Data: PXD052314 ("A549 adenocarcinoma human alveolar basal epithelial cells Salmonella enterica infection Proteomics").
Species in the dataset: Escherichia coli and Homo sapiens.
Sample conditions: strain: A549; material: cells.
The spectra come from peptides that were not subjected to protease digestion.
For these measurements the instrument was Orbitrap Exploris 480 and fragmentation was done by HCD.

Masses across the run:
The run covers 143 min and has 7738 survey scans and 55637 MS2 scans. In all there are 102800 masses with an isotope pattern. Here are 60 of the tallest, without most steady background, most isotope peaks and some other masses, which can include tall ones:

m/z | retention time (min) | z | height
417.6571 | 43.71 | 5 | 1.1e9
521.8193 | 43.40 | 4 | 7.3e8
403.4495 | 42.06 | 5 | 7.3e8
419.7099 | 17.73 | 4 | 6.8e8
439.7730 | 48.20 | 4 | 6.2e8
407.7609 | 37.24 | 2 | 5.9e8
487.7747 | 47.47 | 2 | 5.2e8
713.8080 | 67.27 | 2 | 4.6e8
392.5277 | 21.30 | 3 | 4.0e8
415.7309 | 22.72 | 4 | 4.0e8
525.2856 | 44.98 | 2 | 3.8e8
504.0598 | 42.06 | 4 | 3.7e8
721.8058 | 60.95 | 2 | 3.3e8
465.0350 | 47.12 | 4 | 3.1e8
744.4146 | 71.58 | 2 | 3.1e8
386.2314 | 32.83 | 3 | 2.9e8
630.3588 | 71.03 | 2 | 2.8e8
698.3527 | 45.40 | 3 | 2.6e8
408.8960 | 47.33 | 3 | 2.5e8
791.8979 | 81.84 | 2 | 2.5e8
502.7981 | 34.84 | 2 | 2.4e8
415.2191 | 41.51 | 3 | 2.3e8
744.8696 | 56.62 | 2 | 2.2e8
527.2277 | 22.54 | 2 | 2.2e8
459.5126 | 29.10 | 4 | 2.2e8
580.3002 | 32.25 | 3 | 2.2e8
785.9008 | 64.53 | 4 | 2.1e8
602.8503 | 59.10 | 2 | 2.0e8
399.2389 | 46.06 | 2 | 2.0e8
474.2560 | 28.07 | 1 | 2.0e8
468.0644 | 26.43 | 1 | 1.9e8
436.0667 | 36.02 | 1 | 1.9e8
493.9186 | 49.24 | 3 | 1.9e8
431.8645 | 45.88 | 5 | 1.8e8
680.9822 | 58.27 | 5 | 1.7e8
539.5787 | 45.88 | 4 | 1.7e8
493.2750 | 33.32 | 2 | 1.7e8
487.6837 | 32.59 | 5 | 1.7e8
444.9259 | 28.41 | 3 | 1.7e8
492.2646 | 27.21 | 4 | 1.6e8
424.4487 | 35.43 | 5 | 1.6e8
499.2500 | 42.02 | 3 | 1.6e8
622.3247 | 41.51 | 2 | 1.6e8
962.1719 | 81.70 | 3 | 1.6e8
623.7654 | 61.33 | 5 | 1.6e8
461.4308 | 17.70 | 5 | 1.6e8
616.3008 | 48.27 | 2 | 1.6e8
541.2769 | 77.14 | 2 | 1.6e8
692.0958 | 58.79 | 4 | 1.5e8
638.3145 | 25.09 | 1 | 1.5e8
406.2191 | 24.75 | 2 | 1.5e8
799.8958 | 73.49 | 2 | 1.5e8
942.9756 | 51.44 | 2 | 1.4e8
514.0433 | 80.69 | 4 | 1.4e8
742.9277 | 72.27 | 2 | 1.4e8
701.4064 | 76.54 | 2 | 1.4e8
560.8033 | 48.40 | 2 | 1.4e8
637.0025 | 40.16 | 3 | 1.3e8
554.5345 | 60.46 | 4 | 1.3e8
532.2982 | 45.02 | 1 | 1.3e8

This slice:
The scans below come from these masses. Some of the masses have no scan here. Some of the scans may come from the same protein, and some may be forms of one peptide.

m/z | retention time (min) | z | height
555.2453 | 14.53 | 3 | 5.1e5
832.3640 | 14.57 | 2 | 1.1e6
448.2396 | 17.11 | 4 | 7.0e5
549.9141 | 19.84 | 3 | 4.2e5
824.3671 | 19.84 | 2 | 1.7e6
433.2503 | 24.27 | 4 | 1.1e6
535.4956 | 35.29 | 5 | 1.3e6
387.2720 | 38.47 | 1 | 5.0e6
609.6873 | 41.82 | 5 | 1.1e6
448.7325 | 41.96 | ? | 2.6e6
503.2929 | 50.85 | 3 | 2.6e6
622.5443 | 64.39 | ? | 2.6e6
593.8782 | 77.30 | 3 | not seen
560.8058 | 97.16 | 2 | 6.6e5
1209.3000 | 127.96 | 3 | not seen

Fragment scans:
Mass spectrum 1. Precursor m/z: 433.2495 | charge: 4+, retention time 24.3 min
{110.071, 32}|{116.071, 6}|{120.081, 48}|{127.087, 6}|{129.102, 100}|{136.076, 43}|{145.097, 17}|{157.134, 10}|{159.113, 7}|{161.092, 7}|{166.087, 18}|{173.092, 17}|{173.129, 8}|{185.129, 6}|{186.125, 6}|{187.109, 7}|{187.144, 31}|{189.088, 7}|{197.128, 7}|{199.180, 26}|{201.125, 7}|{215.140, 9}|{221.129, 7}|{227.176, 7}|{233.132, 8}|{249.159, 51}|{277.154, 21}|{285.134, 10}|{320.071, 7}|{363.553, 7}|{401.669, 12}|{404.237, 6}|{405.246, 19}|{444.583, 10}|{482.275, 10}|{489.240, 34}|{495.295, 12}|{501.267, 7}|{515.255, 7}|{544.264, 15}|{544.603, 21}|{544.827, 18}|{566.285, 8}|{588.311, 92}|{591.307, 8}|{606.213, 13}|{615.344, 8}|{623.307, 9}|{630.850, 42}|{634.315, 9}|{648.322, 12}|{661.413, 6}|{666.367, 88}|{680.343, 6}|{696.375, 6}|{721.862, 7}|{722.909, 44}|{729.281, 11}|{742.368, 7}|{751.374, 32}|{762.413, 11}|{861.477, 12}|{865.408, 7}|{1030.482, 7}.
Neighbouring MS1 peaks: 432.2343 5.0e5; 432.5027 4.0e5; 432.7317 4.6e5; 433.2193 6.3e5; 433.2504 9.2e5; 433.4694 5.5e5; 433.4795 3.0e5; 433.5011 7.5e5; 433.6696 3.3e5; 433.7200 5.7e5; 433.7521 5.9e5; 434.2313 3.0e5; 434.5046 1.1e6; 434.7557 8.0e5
Candidate: ATILAGDVKVKKERDS
Assignment confidence: confident
Other possibilities: nothing close
From: Interferon regulatory factor 2-binding protein 2 (IRF2BP2, Q7Z5L9)
Peak assignments:
m/z 145.097: a2
m/z 173.092: b2
m/z 363.553: y9+++
m/z 444.583: y12+++
m/z 482.275: y13+++
m/z 495.295: y8++
m/z 544.827: y9++
m/z 630.850: y11++
m/z 634.315: y5
m/z 666.367: y12++
m/z 722.909: y13++
m/z 762.413: y6
m/z 861.477: y7

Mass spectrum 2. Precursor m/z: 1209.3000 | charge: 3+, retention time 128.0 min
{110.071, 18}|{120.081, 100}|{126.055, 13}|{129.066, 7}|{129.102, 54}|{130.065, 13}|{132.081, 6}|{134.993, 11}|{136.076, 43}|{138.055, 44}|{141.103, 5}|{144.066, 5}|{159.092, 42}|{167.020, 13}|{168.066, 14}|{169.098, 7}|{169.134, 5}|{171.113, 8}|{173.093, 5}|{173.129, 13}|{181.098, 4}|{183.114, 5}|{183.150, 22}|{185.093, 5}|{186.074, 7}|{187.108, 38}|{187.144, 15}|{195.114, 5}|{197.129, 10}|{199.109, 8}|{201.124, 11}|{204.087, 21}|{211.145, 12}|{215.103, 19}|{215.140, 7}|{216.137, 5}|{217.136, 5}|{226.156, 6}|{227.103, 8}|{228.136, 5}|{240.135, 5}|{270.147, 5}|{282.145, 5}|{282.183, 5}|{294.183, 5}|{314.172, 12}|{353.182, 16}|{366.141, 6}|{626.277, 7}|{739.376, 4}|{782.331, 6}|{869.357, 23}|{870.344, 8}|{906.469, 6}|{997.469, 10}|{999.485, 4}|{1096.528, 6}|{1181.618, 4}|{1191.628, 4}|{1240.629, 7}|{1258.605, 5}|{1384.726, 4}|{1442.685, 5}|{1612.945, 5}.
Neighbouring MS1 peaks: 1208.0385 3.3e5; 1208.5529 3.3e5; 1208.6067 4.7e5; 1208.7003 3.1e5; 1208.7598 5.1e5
Candidate: no peptide assigned

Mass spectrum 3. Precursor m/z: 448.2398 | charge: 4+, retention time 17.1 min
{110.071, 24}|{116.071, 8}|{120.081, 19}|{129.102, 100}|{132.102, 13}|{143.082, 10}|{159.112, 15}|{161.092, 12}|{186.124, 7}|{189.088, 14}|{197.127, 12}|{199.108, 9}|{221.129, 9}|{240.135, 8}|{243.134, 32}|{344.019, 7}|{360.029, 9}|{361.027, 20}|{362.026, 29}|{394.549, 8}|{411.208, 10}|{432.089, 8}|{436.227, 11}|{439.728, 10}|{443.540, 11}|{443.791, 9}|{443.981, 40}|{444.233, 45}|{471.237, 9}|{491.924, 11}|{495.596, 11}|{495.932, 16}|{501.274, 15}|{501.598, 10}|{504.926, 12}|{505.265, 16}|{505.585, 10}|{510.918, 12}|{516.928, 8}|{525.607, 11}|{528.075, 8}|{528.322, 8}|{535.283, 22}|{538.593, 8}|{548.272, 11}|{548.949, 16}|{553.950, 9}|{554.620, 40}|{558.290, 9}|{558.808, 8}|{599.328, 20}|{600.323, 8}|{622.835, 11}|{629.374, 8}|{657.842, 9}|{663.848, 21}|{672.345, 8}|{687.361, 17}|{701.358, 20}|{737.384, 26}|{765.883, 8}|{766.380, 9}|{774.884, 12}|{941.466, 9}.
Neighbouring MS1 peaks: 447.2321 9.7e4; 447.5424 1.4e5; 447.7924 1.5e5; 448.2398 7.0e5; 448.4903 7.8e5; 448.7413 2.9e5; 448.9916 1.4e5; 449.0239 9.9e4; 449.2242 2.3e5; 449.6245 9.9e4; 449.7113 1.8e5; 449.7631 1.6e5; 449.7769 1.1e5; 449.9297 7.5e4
Candidate: KSTFEKKMQRQHEL
Assignment confidence: confident
Other possibilities: nothing close
From: Vacuolar protein sorting-associated protein 37A (VPS37A, Q8NEZ2)
Peak assignments:
m/z 110.071: H immonium
m/z 120.081: F immonium
m/z 132.102: y1
m/z 199.108: b2-NH3
m/z 243.134: y2-H2O
m/z 443.981: p-NH3++++
m/z 444.233: p-NH3++++ isotope
m/z 471.237: y7++
m/z 491.924: y11+++
m/z 525.607: y12+++
m/z 535.283: y8++
m/z 554.620: y13+++
m/z 599.328: y9++
m/z 663.848: y10++
m/z 737.384: y11++
m/z 941.466: y7

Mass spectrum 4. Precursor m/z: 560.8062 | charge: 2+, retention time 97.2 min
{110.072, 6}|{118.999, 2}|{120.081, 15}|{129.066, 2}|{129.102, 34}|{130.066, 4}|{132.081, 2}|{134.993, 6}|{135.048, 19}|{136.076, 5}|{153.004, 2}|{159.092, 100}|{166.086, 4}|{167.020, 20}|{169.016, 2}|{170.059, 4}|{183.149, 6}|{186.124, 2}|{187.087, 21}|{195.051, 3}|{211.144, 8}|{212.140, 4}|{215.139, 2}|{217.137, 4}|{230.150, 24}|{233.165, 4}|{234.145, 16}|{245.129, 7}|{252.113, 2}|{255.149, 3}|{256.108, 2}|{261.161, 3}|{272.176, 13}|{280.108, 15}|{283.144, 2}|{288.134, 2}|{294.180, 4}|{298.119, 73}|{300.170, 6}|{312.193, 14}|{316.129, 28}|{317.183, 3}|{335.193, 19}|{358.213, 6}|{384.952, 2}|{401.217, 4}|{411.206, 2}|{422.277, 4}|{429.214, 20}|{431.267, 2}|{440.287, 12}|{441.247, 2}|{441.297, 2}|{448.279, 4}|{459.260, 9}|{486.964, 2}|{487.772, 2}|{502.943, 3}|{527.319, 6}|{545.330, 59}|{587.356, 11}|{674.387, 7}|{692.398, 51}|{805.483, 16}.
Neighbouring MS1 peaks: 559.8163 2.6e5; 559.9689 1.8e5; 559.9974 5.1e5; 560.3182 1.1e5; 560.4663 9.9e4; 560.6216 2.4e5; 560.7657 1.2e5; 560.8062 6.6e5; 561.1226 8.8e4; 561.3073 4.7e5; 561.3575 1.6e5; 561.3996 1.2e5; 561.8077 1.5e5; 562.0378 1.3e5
Candidate: [Acetyl]-SWLFPLTKS
Assignment confidence: confident
Other possibilities: nothing close
From: Vacuolar protein sorting-associated protein 37A (VPS37A, Q8NEZ2)
Peak assignments:
m/z 120.081: F immonium
m/z 159.092: W immonium
m/z 183.149: internal-PL-CO
m/z 211.144: internal-PL
m/z 212.140: internal-TK-H2O
m/z 215.139: internal-LT
m/z 230.150: internal-TK
m/z 233.165: internal-LF-CO
m/z 234.145: y2
m/z 245.129: internal-FP
m/z 261.161: internal-LF
m/z 272.176: internal-WL-CO
m/z 288.134: a2
m/z 294.180: internal-PLT-H2O
m/z 298.119: b2-H2O
m/z 300.170: internal-WL
m/z 312.193: internal-PLT
m/z 316.129: b2
m/z 317.183: y3-H2O
m/z 335.193: y3
m/z 358.213: internal-LFP
m/z 401.217: a3
m/z 411.206: b3-H2O
m/z 429.214: b3
m/z 440.287: internal-PLTK
m/z 448.279: y4
m/z 459.260: internal-FPLT
m/z 487.772: y8-NH3++
m/z 527.319: y5-H2O
m/z 545.330: y5
m/z 674.387: y6-H2O
m/z 692.398: y6
m/z 805.483: y7

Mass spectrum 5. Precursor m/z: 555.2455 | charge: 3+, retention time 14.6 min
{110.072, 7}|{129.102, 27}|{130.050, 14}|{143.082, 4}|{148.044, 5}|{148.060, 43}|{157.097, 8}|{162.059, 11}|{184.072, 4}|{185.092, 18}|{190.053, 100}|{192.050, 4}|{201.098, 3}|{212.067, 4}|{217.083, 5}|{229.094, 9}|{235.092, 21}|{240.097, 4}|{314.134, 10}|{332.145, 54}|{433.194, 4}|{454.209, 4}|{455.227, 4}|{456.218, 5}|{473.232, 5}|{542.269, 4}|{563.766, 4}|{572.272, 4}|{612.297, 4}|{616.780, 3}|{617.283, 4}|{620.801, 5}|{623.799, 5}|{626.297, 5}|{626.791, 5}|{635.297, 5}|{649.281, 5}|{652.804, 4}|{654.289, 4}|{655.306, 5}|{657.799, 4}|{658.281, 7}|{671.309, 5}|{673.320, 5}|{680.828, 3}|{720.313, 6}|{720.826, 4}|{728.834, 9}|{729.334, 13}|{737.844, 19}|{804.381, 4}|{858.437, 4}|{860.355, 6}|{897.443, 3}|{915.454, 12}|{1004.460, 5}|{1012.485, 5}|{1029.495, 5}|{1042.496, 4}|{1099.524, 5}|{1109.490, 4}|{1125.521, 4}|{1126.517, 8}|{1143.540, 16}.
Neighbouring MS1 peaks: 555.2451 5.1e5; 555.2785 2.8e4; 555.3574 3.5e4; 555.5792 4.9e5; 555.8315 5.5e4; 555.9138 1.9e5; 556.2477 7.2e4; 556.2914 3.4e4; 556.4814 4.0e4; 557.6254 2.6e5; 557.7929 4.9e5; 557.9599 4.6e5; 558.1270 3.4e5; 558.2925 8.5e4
Candidate: [Acetyl]-M[Oxidation]NNGGKAEKENTPSE
Assignment confidence: confident
Other possibilities: nothing close
From: RNA-binding protein with multiple splicing (RBPMS, Q93062)
Peak assignments:
m/z 130.050: y1-H2O
m/z 148.060: y1
m/z 157.097: internal-PS-CO
m/z 162.059: a1
m/z 185.092: internal-PS
m/z 190.053: b1
m/z 201.098: internal-NN-CO
m/z 217.083: y2-H2O
m/z 229.094: internal-NN
m/z 235.092: y2
m/z 240.097: b2-CH4SO
m/z 314.134: y3-H2O
m/z 332.145: y3
m/z 433.194: y4
m/z 473.232: internal-KENT
m/z 623.799: y12++
m/z 657.799: b12-H2O++
m/z 658.281: b12-NH3++
m/z 680.828: y13++
m/z 728.834: y14-H2O++
m/z 729.334: y14-NH3++
m/z 737.844: y14++
m/z 804.381: y7
m/z 860.355: b8
m/z 1004.460: y9

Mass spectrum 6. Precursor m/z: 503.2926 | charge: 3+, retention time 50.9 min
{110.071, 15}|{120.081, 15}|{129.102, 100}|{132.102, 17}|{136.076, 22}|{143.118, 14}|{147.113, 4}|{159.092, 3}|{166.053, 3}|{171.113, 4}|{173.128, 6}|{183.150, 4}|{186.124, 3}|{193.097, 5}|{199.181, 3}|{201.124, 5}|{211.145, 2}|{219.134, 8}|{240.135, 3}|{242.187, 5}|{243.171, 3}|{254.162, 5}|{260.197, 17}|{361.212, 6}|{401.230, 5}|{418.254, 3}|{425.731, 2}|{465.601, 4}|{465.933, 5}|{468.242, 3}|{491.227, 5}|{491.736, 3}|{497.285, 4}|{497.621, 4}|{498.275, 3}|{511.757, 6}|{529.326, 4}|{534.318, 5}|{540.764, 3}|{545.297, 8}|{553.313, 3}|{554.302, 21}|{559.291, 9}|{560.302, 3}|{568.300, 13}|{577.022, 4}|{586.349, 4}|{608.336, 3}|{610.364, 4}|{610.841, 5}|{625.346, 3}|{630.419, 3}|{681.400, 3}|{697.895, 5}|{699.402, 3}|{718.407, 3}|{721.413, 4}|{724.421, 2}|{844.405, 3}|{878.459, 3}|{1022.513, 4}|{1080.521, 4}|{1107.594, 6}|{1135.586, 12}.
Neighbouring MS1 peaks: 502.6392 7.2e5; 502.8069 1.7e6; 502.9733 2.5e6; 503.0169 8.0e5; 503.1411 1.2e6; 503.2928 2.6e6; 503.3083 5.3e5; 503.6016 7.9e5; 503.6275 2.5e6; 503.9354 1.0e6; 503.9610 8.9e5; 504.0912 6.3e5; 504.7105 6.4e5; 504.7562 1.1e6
Candidate: RPFKGYEGSLIKL
Assignment confidence: confident
Other possibilities: nothing close
From: RNA-binding protein with multiple splicing (RBPMS, Q93062) (or a close relative)
Peak assignments:
m/z 120.081: F immonium
m/z 132.102: y1
m/z 136.076: Y immonium
m/z 242.187: y2-H2O
m/z 243.171: y2-NH3
m/z 254.162: b2
m/z 260.197: y2
m/z 401.230: b3
m/z 468.242: b8++
m/z 497.285: p-H2O+++
m/z 497.621: p-NH3+++
m/z 511.757: b9++
m/z 529.326: b4
m/z 559.291: b10-H2O++
m/z 568.300: b10++
m/z 586.349: b5
m/z 630.419: y6
m/z 878.459: b7
m/z 1022.513: b9
m/z 1107.594: a10
m/z 1135.586: b10

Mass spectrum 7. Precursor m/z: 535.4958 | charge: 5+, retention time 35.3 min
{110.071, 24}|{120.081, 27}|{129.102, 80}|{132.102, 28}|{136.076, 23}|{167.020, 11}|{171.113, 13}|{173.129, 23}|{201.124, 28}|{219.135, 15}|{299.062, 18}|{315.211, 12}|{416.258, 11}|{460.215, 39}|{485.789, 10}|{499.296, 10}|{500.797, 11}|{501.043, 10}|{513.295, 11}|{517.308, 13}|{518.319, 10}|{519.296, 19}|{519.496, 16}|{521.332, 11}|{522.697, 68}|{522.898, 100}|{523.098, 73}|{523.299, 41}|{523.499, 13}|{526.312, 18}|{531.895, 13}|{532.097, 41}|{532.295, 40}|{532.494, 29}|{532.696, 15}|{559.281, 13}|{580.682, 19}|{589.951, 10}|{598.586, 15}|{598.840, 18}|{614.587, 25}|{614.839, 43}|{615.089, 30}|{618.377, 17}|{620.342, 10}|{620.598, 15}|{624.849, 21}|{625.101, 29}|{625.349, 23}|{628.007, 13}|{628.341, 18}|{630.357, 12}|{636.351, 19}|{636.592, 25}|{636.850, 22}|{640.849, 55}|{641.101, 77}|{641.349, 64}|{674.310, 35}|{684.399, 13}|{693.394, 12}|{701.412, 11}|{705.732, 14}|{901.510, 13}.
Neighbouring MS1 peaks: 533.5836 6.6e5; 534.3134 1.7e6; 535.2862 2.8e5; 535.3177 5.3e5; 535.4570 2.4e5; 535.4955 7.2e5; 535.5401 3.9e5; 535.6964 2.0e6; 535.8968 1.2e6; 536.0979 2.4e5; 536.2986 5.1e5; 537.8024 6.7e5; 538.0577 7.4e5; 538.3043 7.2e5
Candidate: unidentified

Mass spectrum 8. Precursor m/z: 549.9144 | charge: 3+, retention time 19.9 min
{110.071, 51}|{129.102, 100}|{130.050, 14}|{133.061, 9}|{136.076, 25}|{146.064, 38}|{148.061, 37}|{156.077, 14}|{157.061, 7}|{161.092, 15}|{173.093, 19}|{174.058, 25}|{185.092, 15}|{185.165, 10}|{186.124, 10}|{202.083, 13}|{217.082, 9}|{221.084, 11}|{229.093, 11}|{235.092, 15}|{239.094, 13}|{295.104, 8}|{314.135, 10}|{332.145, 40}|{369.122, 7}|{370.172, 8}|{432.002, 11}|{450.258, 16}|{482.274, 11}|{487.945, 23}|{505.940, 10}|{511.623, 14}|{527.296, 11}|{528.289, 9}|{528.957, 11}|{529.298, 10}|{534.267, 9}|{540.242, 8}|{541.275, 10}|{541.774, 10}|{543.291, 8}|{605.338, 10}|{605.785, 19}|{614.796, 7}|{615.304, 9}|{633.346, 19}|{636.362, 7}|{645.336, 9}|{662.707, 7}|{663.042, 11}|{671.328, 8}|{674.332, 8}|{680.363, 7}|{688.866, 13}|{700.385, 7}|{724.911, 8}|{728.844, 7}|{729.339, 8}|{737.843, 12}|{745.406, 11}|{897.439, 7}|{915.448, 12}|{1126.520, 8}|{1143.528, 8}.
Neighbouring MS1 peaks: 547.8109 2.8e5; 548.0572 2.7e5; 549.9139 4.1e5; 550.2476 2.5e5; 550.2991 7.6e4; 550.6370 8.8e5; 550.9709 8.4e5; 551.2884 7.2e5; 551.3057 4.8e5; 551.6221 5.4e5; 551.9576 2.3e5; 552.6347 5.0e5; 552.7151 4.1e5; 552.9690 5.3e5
Against scan 5, the neutral mass is about 15.99 Da lighter. Shared peaks include scan 5's y1, y2, y3 and y14++. Moved by the same mass: scan 5's b1 to 174.058.
Candidate: [Acetyl]-MNNGGKAEKENTPSE
Assignment confidence: fairly confident
Other possibilities: nothing close
From: RNA-binding protein with multiple splicing (RBPMS, Q93062)
Peak assignments:
m/z 130.050: y1-H2O
m/z 146.064: a1
m/z 148.061: y1
m/z 174.058: b1
m/z 217.082: y2-H2O
m/z 229.093: internal-NGG
m/z 235.092: y2
m/z 314.135: y3-H2O
m/z 332.145: y3
m/z 614.796: y12-H2O++
m/z 728.844: y14-H2O++
m/z 729.339: y14-H2O++ isotope
m/z 737.843: y14++

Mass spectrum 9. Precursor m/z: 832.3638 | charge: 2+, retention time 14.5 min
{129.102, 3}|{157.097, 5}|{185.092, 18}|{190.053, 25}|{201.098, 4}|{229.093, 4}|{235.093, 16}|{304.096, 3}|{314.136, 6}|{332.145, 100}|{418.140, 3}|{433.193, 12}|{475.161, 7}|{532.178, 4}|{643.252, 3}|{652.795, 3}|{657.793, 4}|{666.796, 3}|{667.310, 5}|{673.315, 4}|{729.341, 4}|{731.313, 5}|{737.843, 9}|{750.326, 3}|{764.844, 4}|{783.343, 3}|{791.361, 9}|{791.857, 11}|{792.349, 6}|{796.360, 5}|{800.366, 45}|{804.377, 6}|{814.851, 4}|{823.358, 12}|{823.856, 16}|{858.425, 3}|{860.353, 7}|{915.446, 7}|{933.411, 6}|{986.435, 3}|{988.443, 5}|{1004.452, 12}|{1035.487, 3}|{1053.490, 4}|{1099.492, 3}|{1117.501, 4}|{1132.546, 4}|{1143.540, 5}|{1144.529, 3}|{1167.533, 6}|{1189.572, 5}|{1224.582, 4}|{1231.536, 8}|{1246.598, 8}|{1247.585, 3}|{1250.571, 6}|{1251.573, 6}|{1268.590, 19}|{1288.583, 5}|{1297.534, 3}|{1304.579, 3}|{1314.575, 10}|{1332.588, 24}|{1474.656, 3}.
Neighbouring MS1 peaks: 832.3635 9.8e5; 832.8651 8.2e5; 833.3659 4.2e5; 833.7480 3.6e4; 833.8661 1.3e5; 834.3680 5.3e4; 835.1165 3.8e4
The same neutral mass as scan 5, at another charge and at about the same time. Shared peaks include scan 5's b1, b8, y2, y3, y4, y7, y9 and y14++.
Candidate: [Acetyl]-M[Oxidation]NNGGKAEKENTPSE
Assignment confidence: confident
Other possibilities: nothing close
From: RNA-binding protein with multiple splicing (RBPMS, Q93062)
Peak assignments:
m/z 157.097: internal-PS-CO
m/z 185.092: internal-PS
m/z 190.053: b1
m/z 201.098: internal-NN-CO
m/z 229.093: internal-NN
m/z 235.093: y2
m/z 304.096: b2
m/z 314.136: y3-H2O
m/z 332.145: y3
m/z 418.140: b3
m/z 433.193: y4
m/z 475.161: b4
m/z 532.178: b5
m/z 643.252: b6-NH3
m/z 657.793: b12-H2O++
m/z 666.796: b12++
m/z 731.313: b7
m/z 737.843: y14++
m/z 750.326: b14-NH3++
m/z 796.360: b8-CH4SO
m/z 800.366: p-CH4SO++
m/z 804.377: y7
m/z 823.358: p-H2O++
m/z 823.856: p-NH3++
m/z 860.353: b8
m/z 933.411: y8
m/z 986.435: y9-H2O
m/z 988.443: b9
m/z 1004.452: y9
m/z 1053.490: b10-CH4SO
m/z 1099.492: b10-H2O
m/z 1117.501: b10
m/z 1132.546: y10
m/z 1167.533: b11-CH4SO
m/z 1189.572: y11
m/z 1231.536: b11
m/z 1246.598: y12
m/z 1268.590: b12-CH4SO
m/z 1314.575: b12-H2O
m/z 1332.588: b12

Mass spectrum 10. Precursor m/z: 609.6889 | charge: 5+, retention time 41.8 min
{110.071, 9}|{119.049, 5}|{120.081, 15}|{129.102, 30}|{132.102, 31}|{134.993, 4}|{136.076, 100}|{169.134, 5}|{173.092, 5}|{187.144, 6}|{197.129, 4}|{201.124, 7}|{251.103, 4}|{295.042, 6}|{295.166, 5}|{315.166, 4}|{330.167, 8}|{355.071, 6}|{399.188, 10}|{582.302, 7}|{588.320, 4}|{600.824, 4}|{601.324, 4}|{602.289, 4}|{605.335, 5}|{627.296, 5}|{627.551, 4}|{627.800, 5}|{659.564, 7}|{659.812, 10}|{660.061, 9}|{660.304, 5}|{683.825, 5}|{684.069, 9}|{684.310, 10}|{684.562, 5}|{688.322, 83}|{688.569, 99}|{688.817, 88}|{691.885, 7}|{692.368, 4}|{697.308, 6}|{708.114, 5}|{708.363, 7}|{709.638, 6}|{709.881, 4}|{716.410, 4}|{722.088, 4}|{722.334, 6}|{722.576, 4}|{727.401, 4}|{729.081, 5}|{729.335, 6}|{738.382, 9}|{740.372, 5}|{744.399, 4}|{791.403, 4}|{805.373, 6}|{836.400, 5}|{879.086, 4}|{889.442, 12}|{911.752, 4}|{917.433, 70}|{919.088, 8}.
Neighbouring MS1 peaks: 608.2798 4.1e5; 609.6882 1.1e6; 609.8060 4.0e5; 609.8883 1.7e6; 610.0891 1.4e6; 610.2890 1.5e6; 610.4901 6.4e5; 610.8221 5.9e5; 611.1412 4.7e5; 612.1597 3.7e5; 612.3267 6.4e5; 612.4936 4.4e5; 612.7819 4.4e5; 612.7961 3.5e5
Candidate: unidentified

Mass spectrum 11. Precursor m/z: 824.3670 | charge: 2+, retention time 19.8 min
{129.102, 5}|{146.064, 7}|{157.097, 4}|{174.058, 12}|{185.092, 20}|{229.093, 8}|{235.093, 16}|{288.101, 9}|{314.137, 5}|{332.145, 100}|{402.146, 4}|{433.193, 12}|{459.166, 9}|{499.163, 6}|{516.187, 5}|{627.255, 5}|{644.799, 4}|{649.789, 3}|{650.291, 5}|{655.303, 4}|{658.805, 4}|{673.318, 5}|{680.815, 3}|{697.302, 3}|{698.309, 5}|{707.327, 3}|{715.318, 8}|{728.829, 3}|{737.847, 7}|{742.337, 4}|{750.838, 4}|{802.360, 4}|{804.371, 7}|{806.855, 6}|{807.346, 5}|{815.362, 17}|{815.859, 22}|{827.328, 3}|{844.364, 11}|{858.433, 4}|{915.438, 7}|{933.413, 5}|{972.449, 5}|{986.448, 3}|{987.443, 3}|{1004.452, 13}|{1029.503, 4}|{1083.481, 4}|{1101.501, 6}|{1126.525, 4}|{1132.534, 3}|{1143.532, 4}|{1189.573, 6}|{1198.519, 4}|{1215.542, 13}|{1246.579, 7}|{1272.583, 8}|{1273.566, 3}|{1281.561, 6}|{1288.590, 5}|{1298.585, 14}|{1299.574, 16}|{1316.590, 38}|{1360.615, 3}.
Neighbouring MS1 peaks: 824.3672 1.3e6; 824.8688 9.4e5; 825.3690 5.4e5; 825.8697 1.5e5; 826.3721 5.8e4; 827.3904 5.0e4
Same neutral mass as scan 8, in a different charge state and at about the same time. Recurring here: scan 8's b1, y2, y3 and y14++.
Candidate: [Acetyl]-MNNGGKAEKENTPSE
Assignment confidence: confident
Other possibilities: nothing close
From: RNA-binding protein with multiple splicing (RBPMS, Q93062)
Peak assignments:
m/z 146.064: a1
m/z 157.097: internal-PS-CO
m/z 174.058: b1
m/z 185.092: internal-PS
m/z 229.093: internal-NN
m/z 235.093: y2
m/z 288.101: b2
m/z 314.137: y3-H2O
m/z 332.145: y3
m/z 402.146: b3
m/z 433.193: y4
m/z 459.166: b4
m/z 499.163: b5-NH3
m/z 516.187: b5
m/z 627.255: b6-NH3
m/z 649.789: b12-H2O++
m/z 650.291: b12-NH3++
m/z 658.805: b12++
m/z 680.815: y13++
m/z 697.302: b7-H2O
m/z 698.309: b13-H2O++
m/z 707.327: b13++
m/z 715.318: b7
m/z 728.829: y14-H2O++
m/z 737.847: y14++
m/z 742.337: b14-NH3++
m/z 750.838: b14++
m/z 804.371: y7
m/z 815.362: p-H2O++
m/z 815.859: p-NH3++
m/z 827.328: b8-NH3
m/z 844.364: b8
m/z 933.413: y8
m/z 972.449: b9
m/z 986.448: y9-H2O
m/z 987.443: y9-H2O isotope
m/z 1004.452: y9
m/z 1083.481: b10-H2O
m/z 1101.501: b10
m/z 1132.534: y10
m/z 1189.573: y11
m/z 1198.519: b11-NH3
m/z 1215.542: b11
m/z 1246.579: y12
m/z 1288.590: a12
m/z 1298.585: b12-H2O
m/z 1299.574: b12-NH3
m/z 1316.590: b12
m/z 1360.615: y13

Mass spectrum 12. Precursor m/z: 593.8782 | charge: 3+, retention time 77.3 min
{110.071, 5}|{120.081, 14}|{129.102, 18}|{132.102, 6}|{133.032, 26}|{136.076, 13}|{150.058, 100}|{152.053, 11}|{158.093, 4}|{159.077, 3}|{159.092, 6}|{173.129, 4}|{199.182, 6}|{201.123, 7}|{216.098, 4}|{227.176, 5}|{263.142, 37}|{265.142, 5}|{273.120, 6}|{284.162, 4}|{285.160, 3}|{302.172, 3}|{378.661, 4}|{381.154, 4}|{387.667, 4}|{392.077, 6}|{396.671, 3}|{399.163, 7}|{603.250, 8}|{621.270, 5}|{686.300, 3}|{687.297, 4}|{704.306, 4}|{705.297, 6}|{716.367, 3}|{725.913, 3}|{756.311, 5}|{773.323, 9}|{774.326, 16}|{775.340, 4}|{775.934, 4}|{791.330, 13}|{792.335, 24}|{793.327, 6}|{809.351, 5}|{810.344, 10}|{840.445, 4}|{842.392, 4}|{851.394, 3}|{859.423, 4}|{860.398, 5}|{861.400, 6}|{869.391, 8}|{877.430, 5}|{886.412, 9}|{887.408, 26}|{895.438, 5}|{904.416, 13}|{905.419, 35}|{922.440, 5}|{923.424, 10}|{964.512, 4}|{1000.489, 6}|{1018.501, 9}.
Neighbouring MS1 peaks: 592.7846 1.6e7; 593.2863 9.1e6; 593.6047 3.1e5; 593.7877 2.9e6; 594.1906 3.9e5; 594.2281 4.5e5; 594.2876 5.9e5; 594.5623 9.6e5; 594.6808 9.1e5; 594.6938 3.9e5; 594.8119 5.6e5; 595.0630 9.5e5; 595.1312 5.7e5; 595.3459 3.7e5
Candidate: no reliable match

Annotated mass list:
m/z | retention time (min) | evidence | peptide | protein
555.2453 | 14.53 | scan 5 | [Acetyl]-M[Oxidation]NNGGKAEKENTPSE | RBPMS
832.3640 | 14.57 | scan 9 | [Acetyl]-M[Oxidation]NNGGKAEKENTPSE | RBPMS
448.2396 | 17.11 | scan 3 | KSTFEKKMQRQHEL | VPS37A
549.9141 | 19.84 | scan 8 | [Acetyl]-MNNGGKAEKENTPSE | RBPMS
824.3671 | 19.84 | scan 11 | [Acetyl]-MNNGGKAEKENTPSE | RBPMS
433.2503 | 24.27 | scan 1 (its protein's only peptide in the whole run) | ATILAGDVKVKKERDS | IRF2BP2 (rests on one peptide)
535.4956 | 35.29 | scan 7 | not assigned | -
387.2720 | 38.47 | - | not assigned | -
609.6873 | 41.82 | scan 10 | not assigned | -
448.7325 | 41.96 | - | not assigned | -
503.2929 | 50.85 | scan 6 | RPFKGYEGSLIKL | RBPMS (or a close relative)
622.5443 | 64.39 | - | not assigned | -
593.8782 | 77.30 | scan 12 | not assigned | -
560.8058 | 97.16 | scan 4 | [Acetyl]-SWLFPLTKS | VPS37A
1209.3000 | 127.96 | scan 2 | not assigned | -

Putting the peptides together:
- Scans 3 and 4: 2 peptides of Vacuolar protein sorting-associated protein 37A (VPS37A, Q8NEZ2). These scans cover residues 2-10 and 308-321 of its 397 residues.
- Scans 5, 6, 8, 9 and 11: 2 peptides of RNA-binding protein with multiple splicing (RBPMS, Q93062). These scans cover residues 1-15 and 45-57 of its 196 residues. 1 of the peptides could also come from a close relative.